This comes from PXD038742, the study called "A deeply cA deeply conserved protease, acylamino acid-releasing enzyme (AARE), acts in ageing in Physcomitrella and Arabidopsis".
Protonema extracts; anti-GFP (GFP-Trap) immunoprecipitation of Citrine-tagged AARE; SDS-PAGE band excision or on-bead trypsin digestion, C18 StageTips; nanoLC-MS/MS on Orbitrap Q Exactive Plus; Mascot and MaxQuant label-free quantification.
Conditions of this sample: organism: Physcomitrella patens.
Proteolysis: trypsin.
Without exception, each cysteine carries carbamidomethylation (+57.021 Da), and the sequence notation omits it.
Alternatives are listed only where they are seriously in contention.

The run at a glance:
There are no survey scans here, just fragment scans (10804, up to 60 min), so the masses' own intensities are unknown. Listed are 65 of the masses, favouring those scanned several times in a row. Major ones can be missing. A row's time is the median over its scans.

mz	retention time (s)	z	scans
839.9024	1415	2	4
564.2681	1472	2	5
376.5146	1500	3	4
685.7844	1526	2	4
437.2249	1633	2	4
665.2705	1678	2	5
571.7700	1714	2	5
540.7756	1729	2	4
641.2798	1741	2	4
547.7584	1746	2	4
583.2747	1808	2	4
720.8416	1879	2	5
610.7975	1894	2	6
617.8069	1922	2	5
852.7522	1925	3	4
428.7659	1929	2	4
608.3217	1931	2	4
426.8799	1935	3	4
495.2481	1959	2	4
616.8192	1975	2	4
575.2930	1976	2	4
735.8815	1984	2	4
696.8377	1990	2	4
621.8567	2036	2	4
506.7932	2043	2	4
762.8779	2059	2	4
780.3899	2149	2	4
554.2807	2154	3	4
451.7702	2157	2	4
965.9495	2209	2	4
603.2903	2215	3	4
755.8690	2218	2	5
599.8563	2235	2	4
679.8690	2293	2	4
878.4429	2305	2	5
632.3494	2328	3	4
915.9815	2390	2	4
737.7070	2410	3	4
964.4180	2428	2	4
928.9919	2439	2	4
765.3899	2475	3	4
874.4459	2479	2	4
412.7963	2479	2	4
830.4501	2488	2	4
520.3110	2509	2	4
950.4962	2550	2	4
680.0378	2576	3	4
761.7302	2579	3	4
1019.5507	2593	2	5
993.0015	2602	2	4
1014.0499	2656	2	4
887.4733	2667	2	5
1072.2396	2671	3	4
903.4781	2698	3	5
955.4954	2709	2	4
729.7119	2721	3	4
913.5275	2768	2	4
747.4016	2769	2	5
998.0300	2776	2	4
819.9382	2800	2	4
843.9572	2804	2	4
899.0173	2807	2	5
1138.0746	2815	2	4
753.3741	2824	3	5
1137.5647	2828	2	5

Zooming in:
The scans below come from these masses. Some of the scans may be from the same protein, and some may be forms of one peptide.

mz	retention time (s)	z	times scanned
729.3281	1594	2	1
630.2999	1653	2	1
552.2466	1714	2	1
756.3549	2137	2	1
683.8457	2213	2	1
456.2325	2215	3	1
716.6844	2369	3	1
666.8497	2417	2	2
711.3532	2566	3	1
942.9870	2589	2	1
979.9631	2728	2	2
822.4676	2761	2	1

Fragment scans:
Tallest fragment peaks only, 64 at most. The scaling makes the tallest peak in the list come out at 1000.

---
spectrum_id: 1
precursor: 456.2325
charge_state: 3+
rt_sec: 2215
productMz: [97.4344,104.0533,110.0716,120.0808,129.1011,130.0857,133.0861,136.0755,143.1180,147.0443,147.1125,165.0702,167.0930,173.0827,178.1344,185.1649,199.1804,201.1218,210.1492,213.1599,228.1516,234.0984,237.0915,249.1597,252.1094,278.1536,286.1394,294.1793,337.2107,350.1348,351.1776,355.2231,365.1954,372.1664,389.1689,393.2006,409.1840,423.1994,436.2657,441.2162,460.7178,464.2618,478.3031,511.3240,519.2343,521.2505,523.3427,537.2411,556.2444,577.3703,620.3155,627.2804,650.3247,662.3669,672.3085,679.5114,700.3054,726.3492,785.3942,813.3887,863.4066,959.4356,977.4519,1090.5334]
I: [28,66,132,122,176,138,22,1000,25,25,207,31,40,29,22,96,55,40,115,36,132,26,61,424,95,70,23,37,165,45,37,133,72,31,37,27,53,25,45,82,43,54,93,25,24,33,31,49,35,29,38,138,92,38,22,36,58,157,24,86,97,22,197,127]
Interpreted peaks:
mz,ion
147.1125,y1
278.1536,y2
441.2162,y3
556.2444,y4
627.2804,y5
726.3492,y6
863.4066,y7
460.7178,y8++
977.4519,y9
1090.5334,y10
129.1011,y1-H2O
130.0857,y1-NH3
423.1994,y7-H2O++
959.4356,y9-H2O
249.1597,a2
252.1094,int GGH
286.1394,int VAD
350.1348,int ADY
351.1776,int GGHV
365.1954,int LGGH
104.0533,immonium M
110.0716,immonium H
136.0755,immonium Y
Putative IDs:
1. YILGGHVADYMK (firm, 99%)
Protein: Large ribosomal subunit protein uL18 C-terminal eukaryotes domain-containing protein (LOC112288928, A9TXS7, Physcomitrium patens)

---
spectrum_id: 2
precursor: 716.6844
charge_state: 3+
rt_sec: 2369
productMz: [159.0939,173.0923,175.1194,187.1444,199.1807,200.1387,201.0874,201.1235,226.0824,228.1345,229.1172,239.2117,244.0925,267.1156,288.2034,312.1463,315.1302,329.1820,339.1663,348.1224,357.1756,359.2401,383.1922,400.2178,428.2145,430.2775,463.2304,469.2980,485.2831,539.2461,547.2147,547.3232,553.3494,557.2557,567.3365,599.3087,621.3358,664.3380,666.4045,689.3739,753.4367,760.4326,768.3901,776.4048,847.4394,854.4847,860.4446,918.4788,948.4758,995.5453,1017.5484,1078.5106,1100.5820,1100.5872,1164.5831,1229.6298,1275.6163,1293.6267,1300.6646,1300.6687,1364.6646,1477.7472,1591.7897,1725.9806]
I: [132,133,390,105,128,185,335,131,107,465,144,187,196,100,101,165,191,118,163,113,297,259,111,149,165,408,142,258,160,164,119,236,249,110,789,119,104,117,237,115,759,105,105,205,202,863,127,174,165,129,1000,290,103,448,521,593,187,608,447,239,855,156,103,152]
Interpreted peaks:
mz,ion
175.1194,y1
288.2034,y2
359.2401,y3
430.2775,y4
567.3365,y5
666.4045,y6
753.4367,y7
854.4847,y8
1017.5484,y9
1164.5831,y10
1293.6267,y11
1364.6646,y12
1477.7472,y13
1591.7897,y14
228.1345,b3
357.1756,b4
428.2145,b5
557.2557,b6
1100.5872,y10-CH4SO
1229.6298,y11-CH4SO
1275.6163,y11-H2O
1300.6646,y12-CH4SO
339.1663,b4-H2O
539.2461,b6-H2O
200.1387,a3
329.1820,a4
400.2178,a5
173.0923,int EA-CO
201.0874,int EA
201.1235,int VE-CO
226.0824,int EN-H2O
229.1172,int VE
244.0925,int EN
315.1302,int AEN
348.1224,int AEM[+15.9949]
Putative IDs:
1. AGVEAENLAEM[+15.9949]YTSVHAAIR (firm, 99%)
Protein: Large ribosomal subunit protein uL18 C-terminal eukaryotes domain-containing protein (LOC112288928, A9TXS7, Physcomitrium patens)

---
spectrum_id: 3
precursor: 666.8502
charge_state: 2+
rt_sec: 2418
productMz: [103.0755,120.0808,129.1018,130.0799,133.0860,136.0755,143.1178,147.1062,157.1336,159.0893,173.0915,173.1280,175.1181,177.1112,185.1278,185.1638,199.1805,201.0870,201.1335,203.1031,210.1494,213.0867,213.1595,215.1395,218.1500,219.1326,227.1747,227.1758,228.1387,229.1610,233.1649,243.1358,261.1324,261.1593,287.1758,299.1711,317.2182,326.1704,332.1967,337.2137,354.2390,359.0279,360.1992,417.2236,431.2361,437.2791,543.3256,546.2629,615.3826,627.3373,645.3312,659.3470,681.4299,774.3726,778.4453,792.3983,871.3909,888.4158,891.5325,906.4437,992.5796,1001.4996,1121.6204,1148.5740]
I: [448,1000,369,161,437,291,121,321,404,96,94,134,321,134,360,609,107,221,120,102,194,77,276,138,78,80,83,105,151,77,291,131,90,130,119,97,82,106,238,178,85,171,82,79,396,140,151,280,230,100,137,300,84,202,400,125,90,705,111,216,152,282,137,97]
Interpreted peaks:
mz,ion
175.1181,y1
417.2236,y3
546.2629,y4
645.3312,y5
792.3983,y6
906.4437,y7
201.0870,b2
173.0915,a2
120.0808,immonium F
Putative IDs:
1. AELLNFVENQR (firm, 99%)
Protein: J domain-containing protein (LOC112290653, A0A2K1JKQ0, Physcomitrium patens)
Probably co-isolated: VLETLYGLQVAK, charge 2, m/z 667.39; its peaks: b2 213.1595, y2 218.1500, y3 317.2182, y6 615.3826, y7 778.4453, y8 891.5325, y9 992.5796, y10 1121.6204

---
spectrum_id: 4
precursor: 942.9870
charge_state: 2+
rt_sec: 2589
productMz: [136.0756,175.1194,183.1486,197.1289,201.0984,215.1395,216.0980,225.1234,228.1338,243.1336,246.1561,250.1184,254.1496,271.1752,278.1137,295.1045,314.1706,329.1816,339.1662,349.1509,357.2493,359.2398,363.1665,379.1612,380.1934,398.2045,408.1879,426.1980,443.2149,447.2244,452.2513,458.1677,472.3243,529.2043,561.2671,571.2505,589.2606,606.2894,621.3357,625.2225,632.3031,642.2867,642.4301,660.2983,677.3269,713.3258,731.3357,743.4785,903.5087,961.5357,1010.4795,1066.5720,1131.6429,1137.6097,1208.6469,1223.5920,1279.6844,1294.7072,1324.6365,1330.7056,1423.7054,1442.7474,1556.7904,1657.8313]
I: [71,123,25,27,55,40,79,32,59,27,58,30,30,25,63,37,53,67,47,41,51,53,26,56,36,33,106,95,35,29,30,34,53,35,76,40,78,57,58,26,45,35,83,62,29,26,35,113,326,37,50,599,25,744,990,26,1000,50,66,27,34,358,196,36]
Interpreted peaks:
mz,ion
175.1194,y1
246.1561,y2
359.2398,y3
472.3243,y4
642.4301,y6
743.4785,y7
903.5087,y8
1066.5720,y9
1137.6097,y10
1208.6469,y11
1279.6844,y12
1442.7474,y13
1556.7904,y14
1657.8313,y15
228.1338,b3
329.1816,b4
606.2894,b6
677.3269,b7
426.1980,b5-NH3
589.2606,b6-NH3
660.2983,b7-NH3
731.3357,b8-NH3
197.1289,int LT-H2O
215.1395,int LT
216.0980,int TN
250.1184,int NY-CO
278.1137,int NY
349.1509,int NYA
379.1612,int TNY
136.0756,immonium Y
Putative IDs:
1. GGLTNYAAAYCTGLLLAR (firm, 99%)
Protein: Large ribosomal subunit protein uL18 C-terminal eukaryotes domain-containing protein (LOC112288928, A9TXS7, Physcomitrium patens)

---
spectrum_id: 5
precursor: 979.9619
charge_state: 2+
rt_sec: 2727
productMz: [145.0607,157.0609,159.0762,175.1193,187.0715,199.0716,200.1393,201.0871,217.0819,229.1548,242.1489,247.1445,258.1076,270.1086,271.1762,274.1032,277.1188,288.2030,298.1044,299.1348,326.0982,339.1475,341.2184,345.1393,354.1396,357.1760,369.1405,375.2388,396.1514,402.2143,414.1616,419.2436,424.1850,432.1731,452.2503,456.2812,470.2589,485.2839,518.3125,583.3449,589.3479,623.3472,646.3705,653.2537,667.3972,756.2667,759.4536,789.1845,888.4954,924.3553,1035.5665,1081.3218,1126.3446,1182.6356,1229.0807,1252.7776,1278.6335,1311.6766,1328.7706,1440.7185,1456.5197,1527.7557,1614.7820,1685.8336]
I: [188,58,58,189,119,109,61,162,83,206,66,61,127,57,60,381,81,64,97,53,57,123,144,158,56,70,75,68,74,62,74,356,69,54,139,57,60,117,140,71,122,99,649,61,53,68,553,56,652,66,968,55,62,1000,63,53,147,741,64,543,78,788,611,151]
Interpreted peaks:
mz,ion
175.1193,y1
288.2030,y2
419.2436,y3
518.3125,y4
589.3479,y5
646.3705,y6
759.4536,y7
888.4954,y8
1035.5665,y9
1182.6356,y10
1311.6766,y11
1440.7185,y12
1527.7557,y13
1614.7820,y14
1685.8336,y15
145.0607,b2
274.1032,b3
345.1393,b4
432.1731,b5
924.3553,b9
271.1762,y2-NH3
402.2143,y3-NH3
414.1616,b5-H2O
159.0762,int AS
187.0715,int GE
199.0716,int SE-H2O
201.0871,int EA
217.0819,int SE
242.1489,int LGA
258.1076,int GEA
277.1188,int EF
341.2184,int LGAV
424.1850,int EFF
Putative IDs:
1. SGEASSEEFFELGAVMLR (firm, 99%)
Protein: Uncharacterized protein (LOC112277583, A0A7I4D4W2, Physcomitrium patens)

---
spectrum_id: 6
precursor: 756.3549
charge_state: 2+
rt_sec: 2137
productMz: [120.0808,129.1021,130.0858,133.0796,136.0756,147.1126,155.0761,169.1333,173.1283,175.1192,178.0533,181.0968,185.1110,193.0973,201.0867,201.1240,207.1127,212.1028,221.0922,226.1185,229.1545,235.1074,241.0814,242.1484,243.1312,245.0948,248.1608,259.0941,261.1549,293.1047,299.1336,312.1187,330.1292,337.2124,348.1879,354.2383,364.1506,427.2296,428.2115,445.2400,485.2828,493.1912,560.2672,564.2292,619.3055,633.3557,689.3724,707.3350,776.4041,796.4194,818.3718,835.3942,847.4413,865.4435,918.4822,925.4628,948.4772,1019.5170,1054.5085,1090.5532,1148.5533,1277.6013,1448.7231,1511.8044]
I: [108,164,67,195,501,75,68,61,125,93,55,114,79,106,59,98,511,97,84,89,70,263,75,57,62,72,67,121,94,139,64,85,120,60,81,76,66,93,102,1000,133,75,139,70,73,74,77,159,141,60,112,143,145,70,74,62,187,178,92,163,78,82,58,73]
Interpreted peaks:
mz,ion
147.1126,y1
261.1549,y2
348.1879,y3
445.2400,y4
560.2672,y5
707.3350,y6
835.3942,y7
948.4772,y8
1019.5170,y9
1148.5533,y10
1277.6013,y11
235.1074,b2
364.1506,b3
493.1912,b4
564.2292,b5
129.1021,y1-H2O
130.0858,y1-NH3
427.2296,y4-H2O
428.2115,y4-NH3
818.3718,y7-NH3
207.1127,a2
201.0867,int EA
241.0814,int EE-H2O
242.1484,int LQ
259.0941,int EE
299.1336,int PSN
312.1187,int EEA-H2O
330.1292,int EEA
120.0808,immonium F
136.0756,immonium Y
Putative IDs:
1. AYEEALQFDPSNK (firm, 99%)
Protein: Uncharacterized protein (LOC112277583, A0A7I4D4W2, Physcomitrium patens)

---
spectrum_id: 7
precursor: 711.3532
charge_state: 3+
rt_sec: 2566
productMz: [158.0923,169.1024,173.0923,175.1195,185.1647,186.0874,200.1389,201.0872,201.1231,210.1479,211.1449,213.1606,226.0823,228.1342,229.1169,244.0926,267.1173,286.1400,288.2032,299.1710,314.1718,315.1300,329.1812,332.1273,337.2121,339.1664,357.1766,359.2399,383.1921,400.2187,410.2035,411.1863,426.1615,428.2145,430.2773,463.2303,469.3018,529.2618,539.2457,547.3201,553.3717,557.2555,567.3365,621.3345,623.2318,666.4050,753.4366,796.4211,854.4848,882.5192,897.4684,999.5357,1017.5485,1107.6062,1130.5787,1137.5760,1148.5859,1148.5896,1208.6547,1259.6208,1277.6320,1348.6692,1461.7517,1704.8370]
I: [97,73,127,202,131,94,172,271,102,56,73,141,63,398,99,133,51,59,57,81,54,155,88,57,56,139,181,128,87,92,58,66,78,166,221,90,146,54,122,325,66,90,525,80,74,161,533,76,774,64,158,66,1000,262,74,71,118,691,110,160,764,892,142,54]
Compared with scan 2, the neutral mass is about 15.99 Da lighter. The peaks in common include scan 2's y2, y3, y4, y5, y6, y7, y8 and y9. Shifted by that mass: that scan's y10 to 1148.5896, y11 to 1277.6320, y12 to 1348.6692, y13 to 1461.7517.
Interpreted peaks:
mz,ion
175.1195,y1
288.2032,y2
359.2399,y3
430.2773,y4
567.3365,y5
666.4050,y6
753.4366,y7
854.4848,y8
1017.5485,y9
1148.5896,y10
1277.6320,y11
1348.6692,y12
1461.7517,y13
1704.8370,y15
228.1342,b3
357.1766,b4
428.2145,b5
557.2555,b6
158.0923,y1-NH3
999.5357,y9-H2O
1130.5787,y10-H2O
1259.6208,y11-H2O
339.1664,b4-H2O
410.2035,b5-H2O
539.2457,b6-H2O
200.1389,a3
329.1812,a4
400.2187,a5
529.2618,a6
173.0923,int EA-CO
201.0872,int EA
201.1231,int VE-CO
226.0823,int EN-H2O
229.1169,int VE
244.0926,int EN
286.1400,int GVE
299.1710,int NLA
314.1718,int LAE
315.1300,int AEN
332.1273,int AEM
Putative IDs:
1. AGVEAENLAEMYTSVHAAIR (firm, 99%)
Protein: Large ribosomal subunit protein uL18 C-terminal eukaryotes domain-containing protein (LOC112288928, A9TXS7, Physcomitrium patens)

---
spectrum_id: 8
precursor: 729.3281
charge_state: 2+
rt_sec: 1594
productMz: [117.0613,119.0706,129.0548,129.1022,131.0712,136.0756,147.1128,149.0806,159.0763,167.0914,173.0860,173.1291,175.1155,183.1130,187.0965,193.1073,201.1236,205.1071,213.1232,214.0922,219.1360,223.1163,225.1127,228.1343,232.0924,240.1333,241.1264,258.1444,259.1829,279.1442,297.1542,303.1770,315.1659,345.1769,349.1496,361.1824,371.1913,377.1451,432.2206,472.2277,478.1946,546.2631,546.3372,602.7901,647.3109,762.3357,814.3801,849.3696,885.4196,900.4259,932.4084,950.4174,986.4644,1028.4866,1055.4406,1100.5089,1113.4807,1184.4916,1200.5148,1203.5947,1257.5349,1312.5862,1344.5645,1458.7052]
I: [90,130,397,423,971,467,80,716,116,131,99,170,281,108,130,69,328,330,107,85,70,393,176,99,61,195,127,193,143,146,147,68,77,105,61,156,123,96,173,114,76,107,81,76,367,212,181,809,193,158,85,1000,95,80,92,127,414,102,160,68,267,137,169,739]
Interpreted peaks:
mz,ion
361.1824,y3
432.2206,y4
546.2631,y5
647.3109,y6
762.3357,y7
849.3696,y8
950.4174,y9
1113.4807,y10
1200.5148,y11
1257.5349,y12
1344.5645,y13
201.1236,b2
258.1444,b3
345.1769,b4
932.4084,y9-H2O
183.1130,b2-H2O
240.1333,b3-H2O
173.1291,a2
232.0924,int SGS
136.0756,immonium Y
Putative IDs:
1. LSGSYTSDTNAGRE (firm, 99%)
Protein: J domain-containing protein (LOC112290653, A0A2K1JKQ0, Physcomitrium patens)
Probably co-isolated: SAVVNTAGGNNPEAR, charge 2, m/z 728.86; its peaks: b2 159.0763, y8 814.3801, y9 885.4196, y10 986.4644, y11 1100.5089

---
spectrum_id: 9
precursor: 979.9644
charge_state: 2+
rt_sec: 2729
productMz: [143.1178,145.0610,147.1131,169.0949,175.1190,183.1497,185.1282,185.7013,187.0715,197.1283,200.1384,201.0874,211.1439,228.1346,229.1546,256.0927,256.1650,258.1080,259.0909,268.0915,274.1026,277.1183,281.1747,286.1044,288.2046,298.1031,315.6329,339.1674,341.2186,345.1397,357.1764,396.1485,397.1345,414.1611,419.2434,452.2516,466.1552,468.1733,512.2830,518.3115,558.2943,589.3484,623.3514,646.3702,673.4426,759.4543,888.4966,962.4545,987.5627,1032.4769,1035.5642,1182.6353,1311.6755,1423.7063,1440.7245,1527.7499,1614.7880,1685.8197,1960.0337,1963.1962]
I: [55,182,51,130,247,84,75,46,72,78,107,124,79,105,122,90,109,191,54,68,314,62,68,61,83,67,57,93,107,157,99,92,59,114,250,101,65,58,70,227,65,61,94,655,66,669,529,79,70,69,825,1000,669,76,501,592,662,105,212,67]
Same precursor as scan 5 and at about the same time. Recurring here: that scan's y8, y9, y10, y11, y12, y13, y14 and y15.
Interpreted peaks:
mz,ion
175.1190,y1
288.2046,y2
419.2434,y3
518.3115,y4
589.3484,y5
646.3702,y6
759.4543,y7
888.4966,y8
1035.5642,y9
1182.6353,y10
1311.6755,y11
1440.7245,y12
1527.7499,y13
1614.7880,y14
1685.8197,y15
145.0610,b2
274.1026,b3
345.1397,b4
256.0927,b3-H2O
414.1611,b5-H2O
187.0715,int GE
201.0874,int EA
228.1346,int GAV
258.1080,int GEA
259.0909,int EE
277.1183,int EF
341.2186,int LGAV
Putative IDs:
1. SGEASSEEFFELGAVMLR (firm, 99%)
Protein: Uncharacterized protein (LOC112277583, A0A7I4D4W2, Physcomitrium patens)

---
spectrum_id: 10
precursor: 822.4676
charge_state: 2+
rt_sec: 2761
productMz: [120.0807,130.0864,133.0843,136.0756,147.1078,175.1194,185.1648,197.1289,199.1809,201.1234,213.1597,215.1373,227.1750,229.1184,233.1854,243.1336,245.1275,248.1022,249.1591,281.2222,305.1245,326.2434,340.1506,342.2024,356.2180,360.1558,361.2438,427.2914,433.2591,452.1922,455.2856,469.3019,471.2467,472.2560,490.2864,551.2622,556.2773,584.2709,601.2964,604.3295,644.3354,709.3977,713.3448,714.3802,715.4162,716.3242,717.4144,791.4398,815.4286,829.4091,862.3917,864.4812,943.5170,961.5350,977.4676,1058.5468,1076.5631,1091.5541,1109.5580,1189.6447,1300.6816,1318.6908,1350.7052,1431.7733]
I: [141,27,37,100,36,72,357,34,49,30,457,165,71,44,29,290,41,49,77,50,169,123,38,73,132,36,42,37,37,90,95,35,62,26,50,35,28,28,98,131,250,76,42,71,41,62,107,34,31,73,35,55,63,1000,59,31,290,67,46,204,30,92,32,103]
Interpreted peaks:
mz,ion
361.2438,y3
490.2864,y4
604.3295,y5
717.4144,y6
864.4812,y7
961.5350,y8
1076.5631,y9
1189.6447,y10
1318.6908,y11
1431.7733,y12
213.1597,b2
326.2434,b3
455.2856,b4
130.0864,y1-NH3
943.5170,y8-H2O
1058.5468,y9-H2O
1300.6816,y11-H2O
185.1648,a2
427.2914,a4
197.1289,int LT-H2O
199.1809,int LL-CO
201.1234,int LD-CO
215.1373,int LT
227.1750,int LL
229.1184,int LD
243.1336,int LE
245.1275,int PF
356.2180,int LLE
360.1558,int DPF
469.3019,int LLEL
471.2467,int LELD
472.2560,int PFLN
601.2964,int PFLNE
714.3802,int PFLNEL
120.0807,immonium F
Putative IDs:
1. VLLELDPFLNELTK (firm, 99%)
Protein: Signal recognition particle 14 kDa protein (LOC112274799, A0A2K1IM36, Physcomitrium patens)

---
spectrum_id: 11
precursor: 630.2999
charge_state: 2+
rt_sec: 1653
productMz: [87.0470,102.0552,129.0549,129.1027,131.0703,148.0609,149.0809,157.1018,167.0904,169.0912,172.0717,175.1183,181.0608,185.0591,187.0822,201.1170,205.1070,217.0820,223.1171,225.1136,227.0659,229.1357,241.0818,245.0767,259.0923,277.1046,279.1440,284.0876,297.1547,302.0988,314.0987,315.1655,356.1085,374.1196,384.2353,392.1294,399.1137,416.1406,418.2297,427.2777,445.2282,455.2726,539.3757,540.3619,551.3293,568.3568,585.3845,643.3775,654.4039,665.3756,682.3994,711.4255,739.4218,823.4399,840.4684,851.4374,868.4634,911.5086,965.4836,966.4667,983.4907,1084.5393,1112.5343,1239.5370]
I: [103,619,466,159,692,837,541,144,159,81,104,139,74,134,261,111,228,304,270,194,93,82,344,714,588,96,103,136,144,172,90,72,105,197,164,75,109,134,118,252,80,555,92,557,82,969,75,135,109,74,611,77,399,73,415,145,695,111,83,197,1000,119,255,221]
Interpreted peaks:
mz,ion
148.0609,y1
277.1046,y2
392.1294,y3
384.2353,b3
455.2726,b4
568.3568,b5
682.3994,b6
739.4218,b7
868.4634,b8
983.4907,b9
1112.5343,b10
259.0923,y2-H2O
374.1196,y3-H2O
551.3293,b5-NH3
665.3756,b6-NH3
851.4374,b8-NH3
965.4836,b9-H2O
966.4667,b9-NH3
427.2777,a4
540.3619,a5
654.4039,a6
711.4255,a7
840.4684,a8
1084.5393,a10
172.0717,int NG
217.0820,int ED-CO
227.0659,int ED-H2O
245.0767,int ED
284.0876,int GED-H2O
302.0988,int GED
416.1406,int NGED
102.0552,immonium E
Putative IDs:
1. RLNAINGEDEE (firm, 99%)
Protein: Large ribosomal subunit protein uL18 C-terminal eukaryotes domain-containing protein (LOC112288928, A9TXS7, Physcomitrium patens)

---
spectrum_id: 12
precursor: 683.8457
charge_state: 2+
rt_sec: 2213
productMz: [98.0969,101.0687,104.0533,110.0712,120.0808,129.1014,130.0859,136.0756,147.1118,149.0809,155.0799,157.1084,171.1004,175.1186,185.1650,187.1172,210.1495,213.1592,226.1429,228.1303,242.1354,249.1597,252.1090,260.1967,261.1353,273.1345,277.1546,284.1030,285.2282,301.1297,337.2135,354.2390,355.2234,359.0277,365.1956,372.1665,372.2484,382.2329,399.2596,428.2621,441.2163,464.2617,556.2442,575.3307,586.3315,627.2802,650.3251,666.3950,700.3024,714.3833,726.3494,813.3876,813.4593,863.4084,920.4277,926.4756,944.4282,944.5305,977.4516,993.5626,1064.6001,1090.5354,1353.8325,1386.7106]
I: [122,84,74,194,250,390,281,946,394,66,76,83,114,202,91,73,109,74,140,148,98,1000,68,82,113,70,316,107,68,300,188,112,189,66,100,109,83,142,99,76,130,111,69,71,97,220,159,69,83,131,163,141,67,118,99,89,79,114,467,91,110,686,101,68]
Same neutral mass as scan 1, in a different charge state and at about the same time. The peaks in common include scan 1's y1, y3, y4, y5, y6, y7, y9 and y10.
Interpreted peaks:
mz,ion
147.1118,y1
441.2163,y3
556.2442,y4
627.2802,y5
726.3494,y6
863.4084,y7
920.4277,y8
977.4516,y9
1090.5354,y10
277.1546,b2
926.4756,b9
129.1014,y1-H2O
130.0859,y1-NH3
249.1597,a2
252.1090,int GGH
365.1956,int LGGH
104.0533,immonium M
110.0712,immonium H
136.0756,immonium Y
Putative IDs:
1. YILGGHVADYMK (firm, 99%)
Protein: Large ribosomal subunit protein uL18 C-terminal eukaryotes domain-containing protein (LOC112288928, A9TXS7, Physcomitrium patens)

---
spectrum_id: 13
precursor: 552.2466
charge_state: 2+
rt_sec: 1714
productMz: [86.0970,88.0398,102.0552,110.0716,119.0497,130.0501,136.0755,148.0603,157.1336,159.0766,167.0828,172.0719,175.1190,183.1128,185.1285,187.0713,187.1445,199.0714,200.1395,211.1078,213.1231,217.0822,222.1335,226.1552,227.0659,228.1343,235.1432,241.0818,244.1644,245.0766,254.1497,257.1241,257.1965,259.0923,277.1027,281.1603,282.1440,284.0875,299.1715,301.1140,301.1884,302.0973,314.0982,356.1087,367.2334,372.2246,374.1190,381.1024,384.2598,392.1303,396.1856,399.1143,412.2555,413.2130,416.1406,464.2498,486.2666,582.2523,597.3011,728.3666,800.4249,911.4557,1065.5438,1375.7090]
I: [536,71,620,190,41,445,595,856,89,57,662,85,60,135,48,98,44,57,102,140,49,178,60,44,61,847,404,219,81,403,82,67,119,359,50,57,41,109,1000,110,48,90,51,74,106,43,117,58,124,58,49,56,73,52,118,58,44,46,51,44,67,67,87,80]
Compared with scan 11, the neutral mass is about 156.11 Da lighter. The peaks in common include scan 11's y1, y2 and y3. Moved by the same mass: scan 11's b3 to 228.1343 (b2 here), b4 to 299.1715 (b3 here), b5 to 412.2555 (b4 here).
Interpreted peaks:
mz,ion
148.0603,y1
277.1027,y2
392.1303,y3
228.1343,b2
299.1715,b3
412.2555,b4
130.0501,y1-H2O
259.0923,y2-H2O
374.1190,y3-H2O
211.1078,b2-NH3
281.1603,b3-H2O
282.1440,b3-NH3
200.1395,a2
384.2598,a4
157.1336,int AI-CO
159.0766,int GE-CO
172.0719,int NG
185.1285,int AI
187.0713,int GE
217.0822,int ED-CO
227.0659,int ED-H2O
245.0766,int ED
284.0875,int GED-H2O
301.1140,int NGE
302.0973,int GED
413.2130,int NAIN
416.1406,int NGED
86.0970,immonium L/I
88.0398,immonium D
102.0552,immonium E
Putative IDs:
1. LNAINGEDEE (firm, 99%)
Protein: Large ribosomal subunit protein uL18 C-terminal eukaryotes domain-containing protein (LOC112288928, A9TXS7, Physcomitrium patens)
Probably co-isolated: YVQSLHQSVQNAGPK, charge 3, m/z 552.62; its peaks: y2 244.1644, y3 301.1884, y4 372.2246, y5 486.2666, y8 800.4249, y10 1065.5438

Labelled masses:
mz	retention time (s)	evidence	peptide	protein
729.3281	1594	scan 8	LSGSYTSDTNAGRE	J domain-containing protein (A0A2K1JKQ0)
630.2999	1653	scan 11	RLNAINGEDEE	Large ribosomal subunit protein uL18 C-terminal eukaryotes domain-containing protein (A9TXS7)
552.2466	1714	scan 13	LNAINGEDEE	Large ribosomal subunit protein uL18 C-terminal eukaryotes domain-containing protein (A9TXS7)
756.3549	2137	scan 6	AYEEALQFDPSNK	Uncharacterized protein (A0A7I4D4W2)
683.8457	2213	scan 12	YILGGHVADYMK	Large ribosomal subunit protein uL18 C-terminal eukaryotes domain-containing protein (A9TXS7)
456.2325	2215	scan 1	YILGGHVADYMK	Large ribosomal subunit protein uL18 C-terminal eukaryotes domain-containing protein (A9TXS7)
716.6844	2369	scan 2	AGVEAENLAEM[+15.9949]YTSVHAAIR	Large ribosomal subunit protein uL18 C-terminal eukaryotes domain-containing protein (A9TXS7)
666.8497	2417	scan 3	AELLNFVENQR	J domain-containing protein (A0A2K1JKQ0)
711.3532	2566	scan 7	AGVEAENLAEMYTSVHAAIR	Large ribosomal subunit protein uL18 C-terminal eukaryotes domain-containing protein (A9TXS7)
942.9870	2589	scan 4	GGLTNYAAAYCTGLLLAR	Large ribosomal subunit protein uL18 C-terminal eukaryotes domain-containing protein (A9TXS7)
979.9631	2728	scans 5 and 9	SGEASSEEFFELGAVMLR	Uncharacterized protein (A0A7I4D4W2)
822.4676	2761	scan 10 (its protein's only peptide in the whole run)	VLLELDPFLNELTK	Signal recognition particle 14 kDa protein (A0A2K1IM36) (rests on one peptide)

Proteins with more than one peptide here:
- Scans 1, 2, 4, 7, 11, 12 and 13: 5 peptides of Large ribosomal subunit protein uL18 C-terminal eukaryotes domain-containing protein (LOC112288928, A9TXS7, Physcomitrium patens). These scans cover residues 90-107, 197-208, 228-247 and 283-293 of its 293 residues.
- Scans 3 and 8: 2 peptides of J domain-containing protein (LOC112290653, A0A2K1JKQ0, Physcomitrium patens). These scans cover residues 1906-1916 and 2614-2627 of its 2627 residues.
- Scans 5, 6 and 9: 2 peptides of Uncharacterized protein (LOC112277583, A0A7I4D4W2, Physcomitrium patens). These scans cover residues 203-220 and 302-314 of its 337 residues.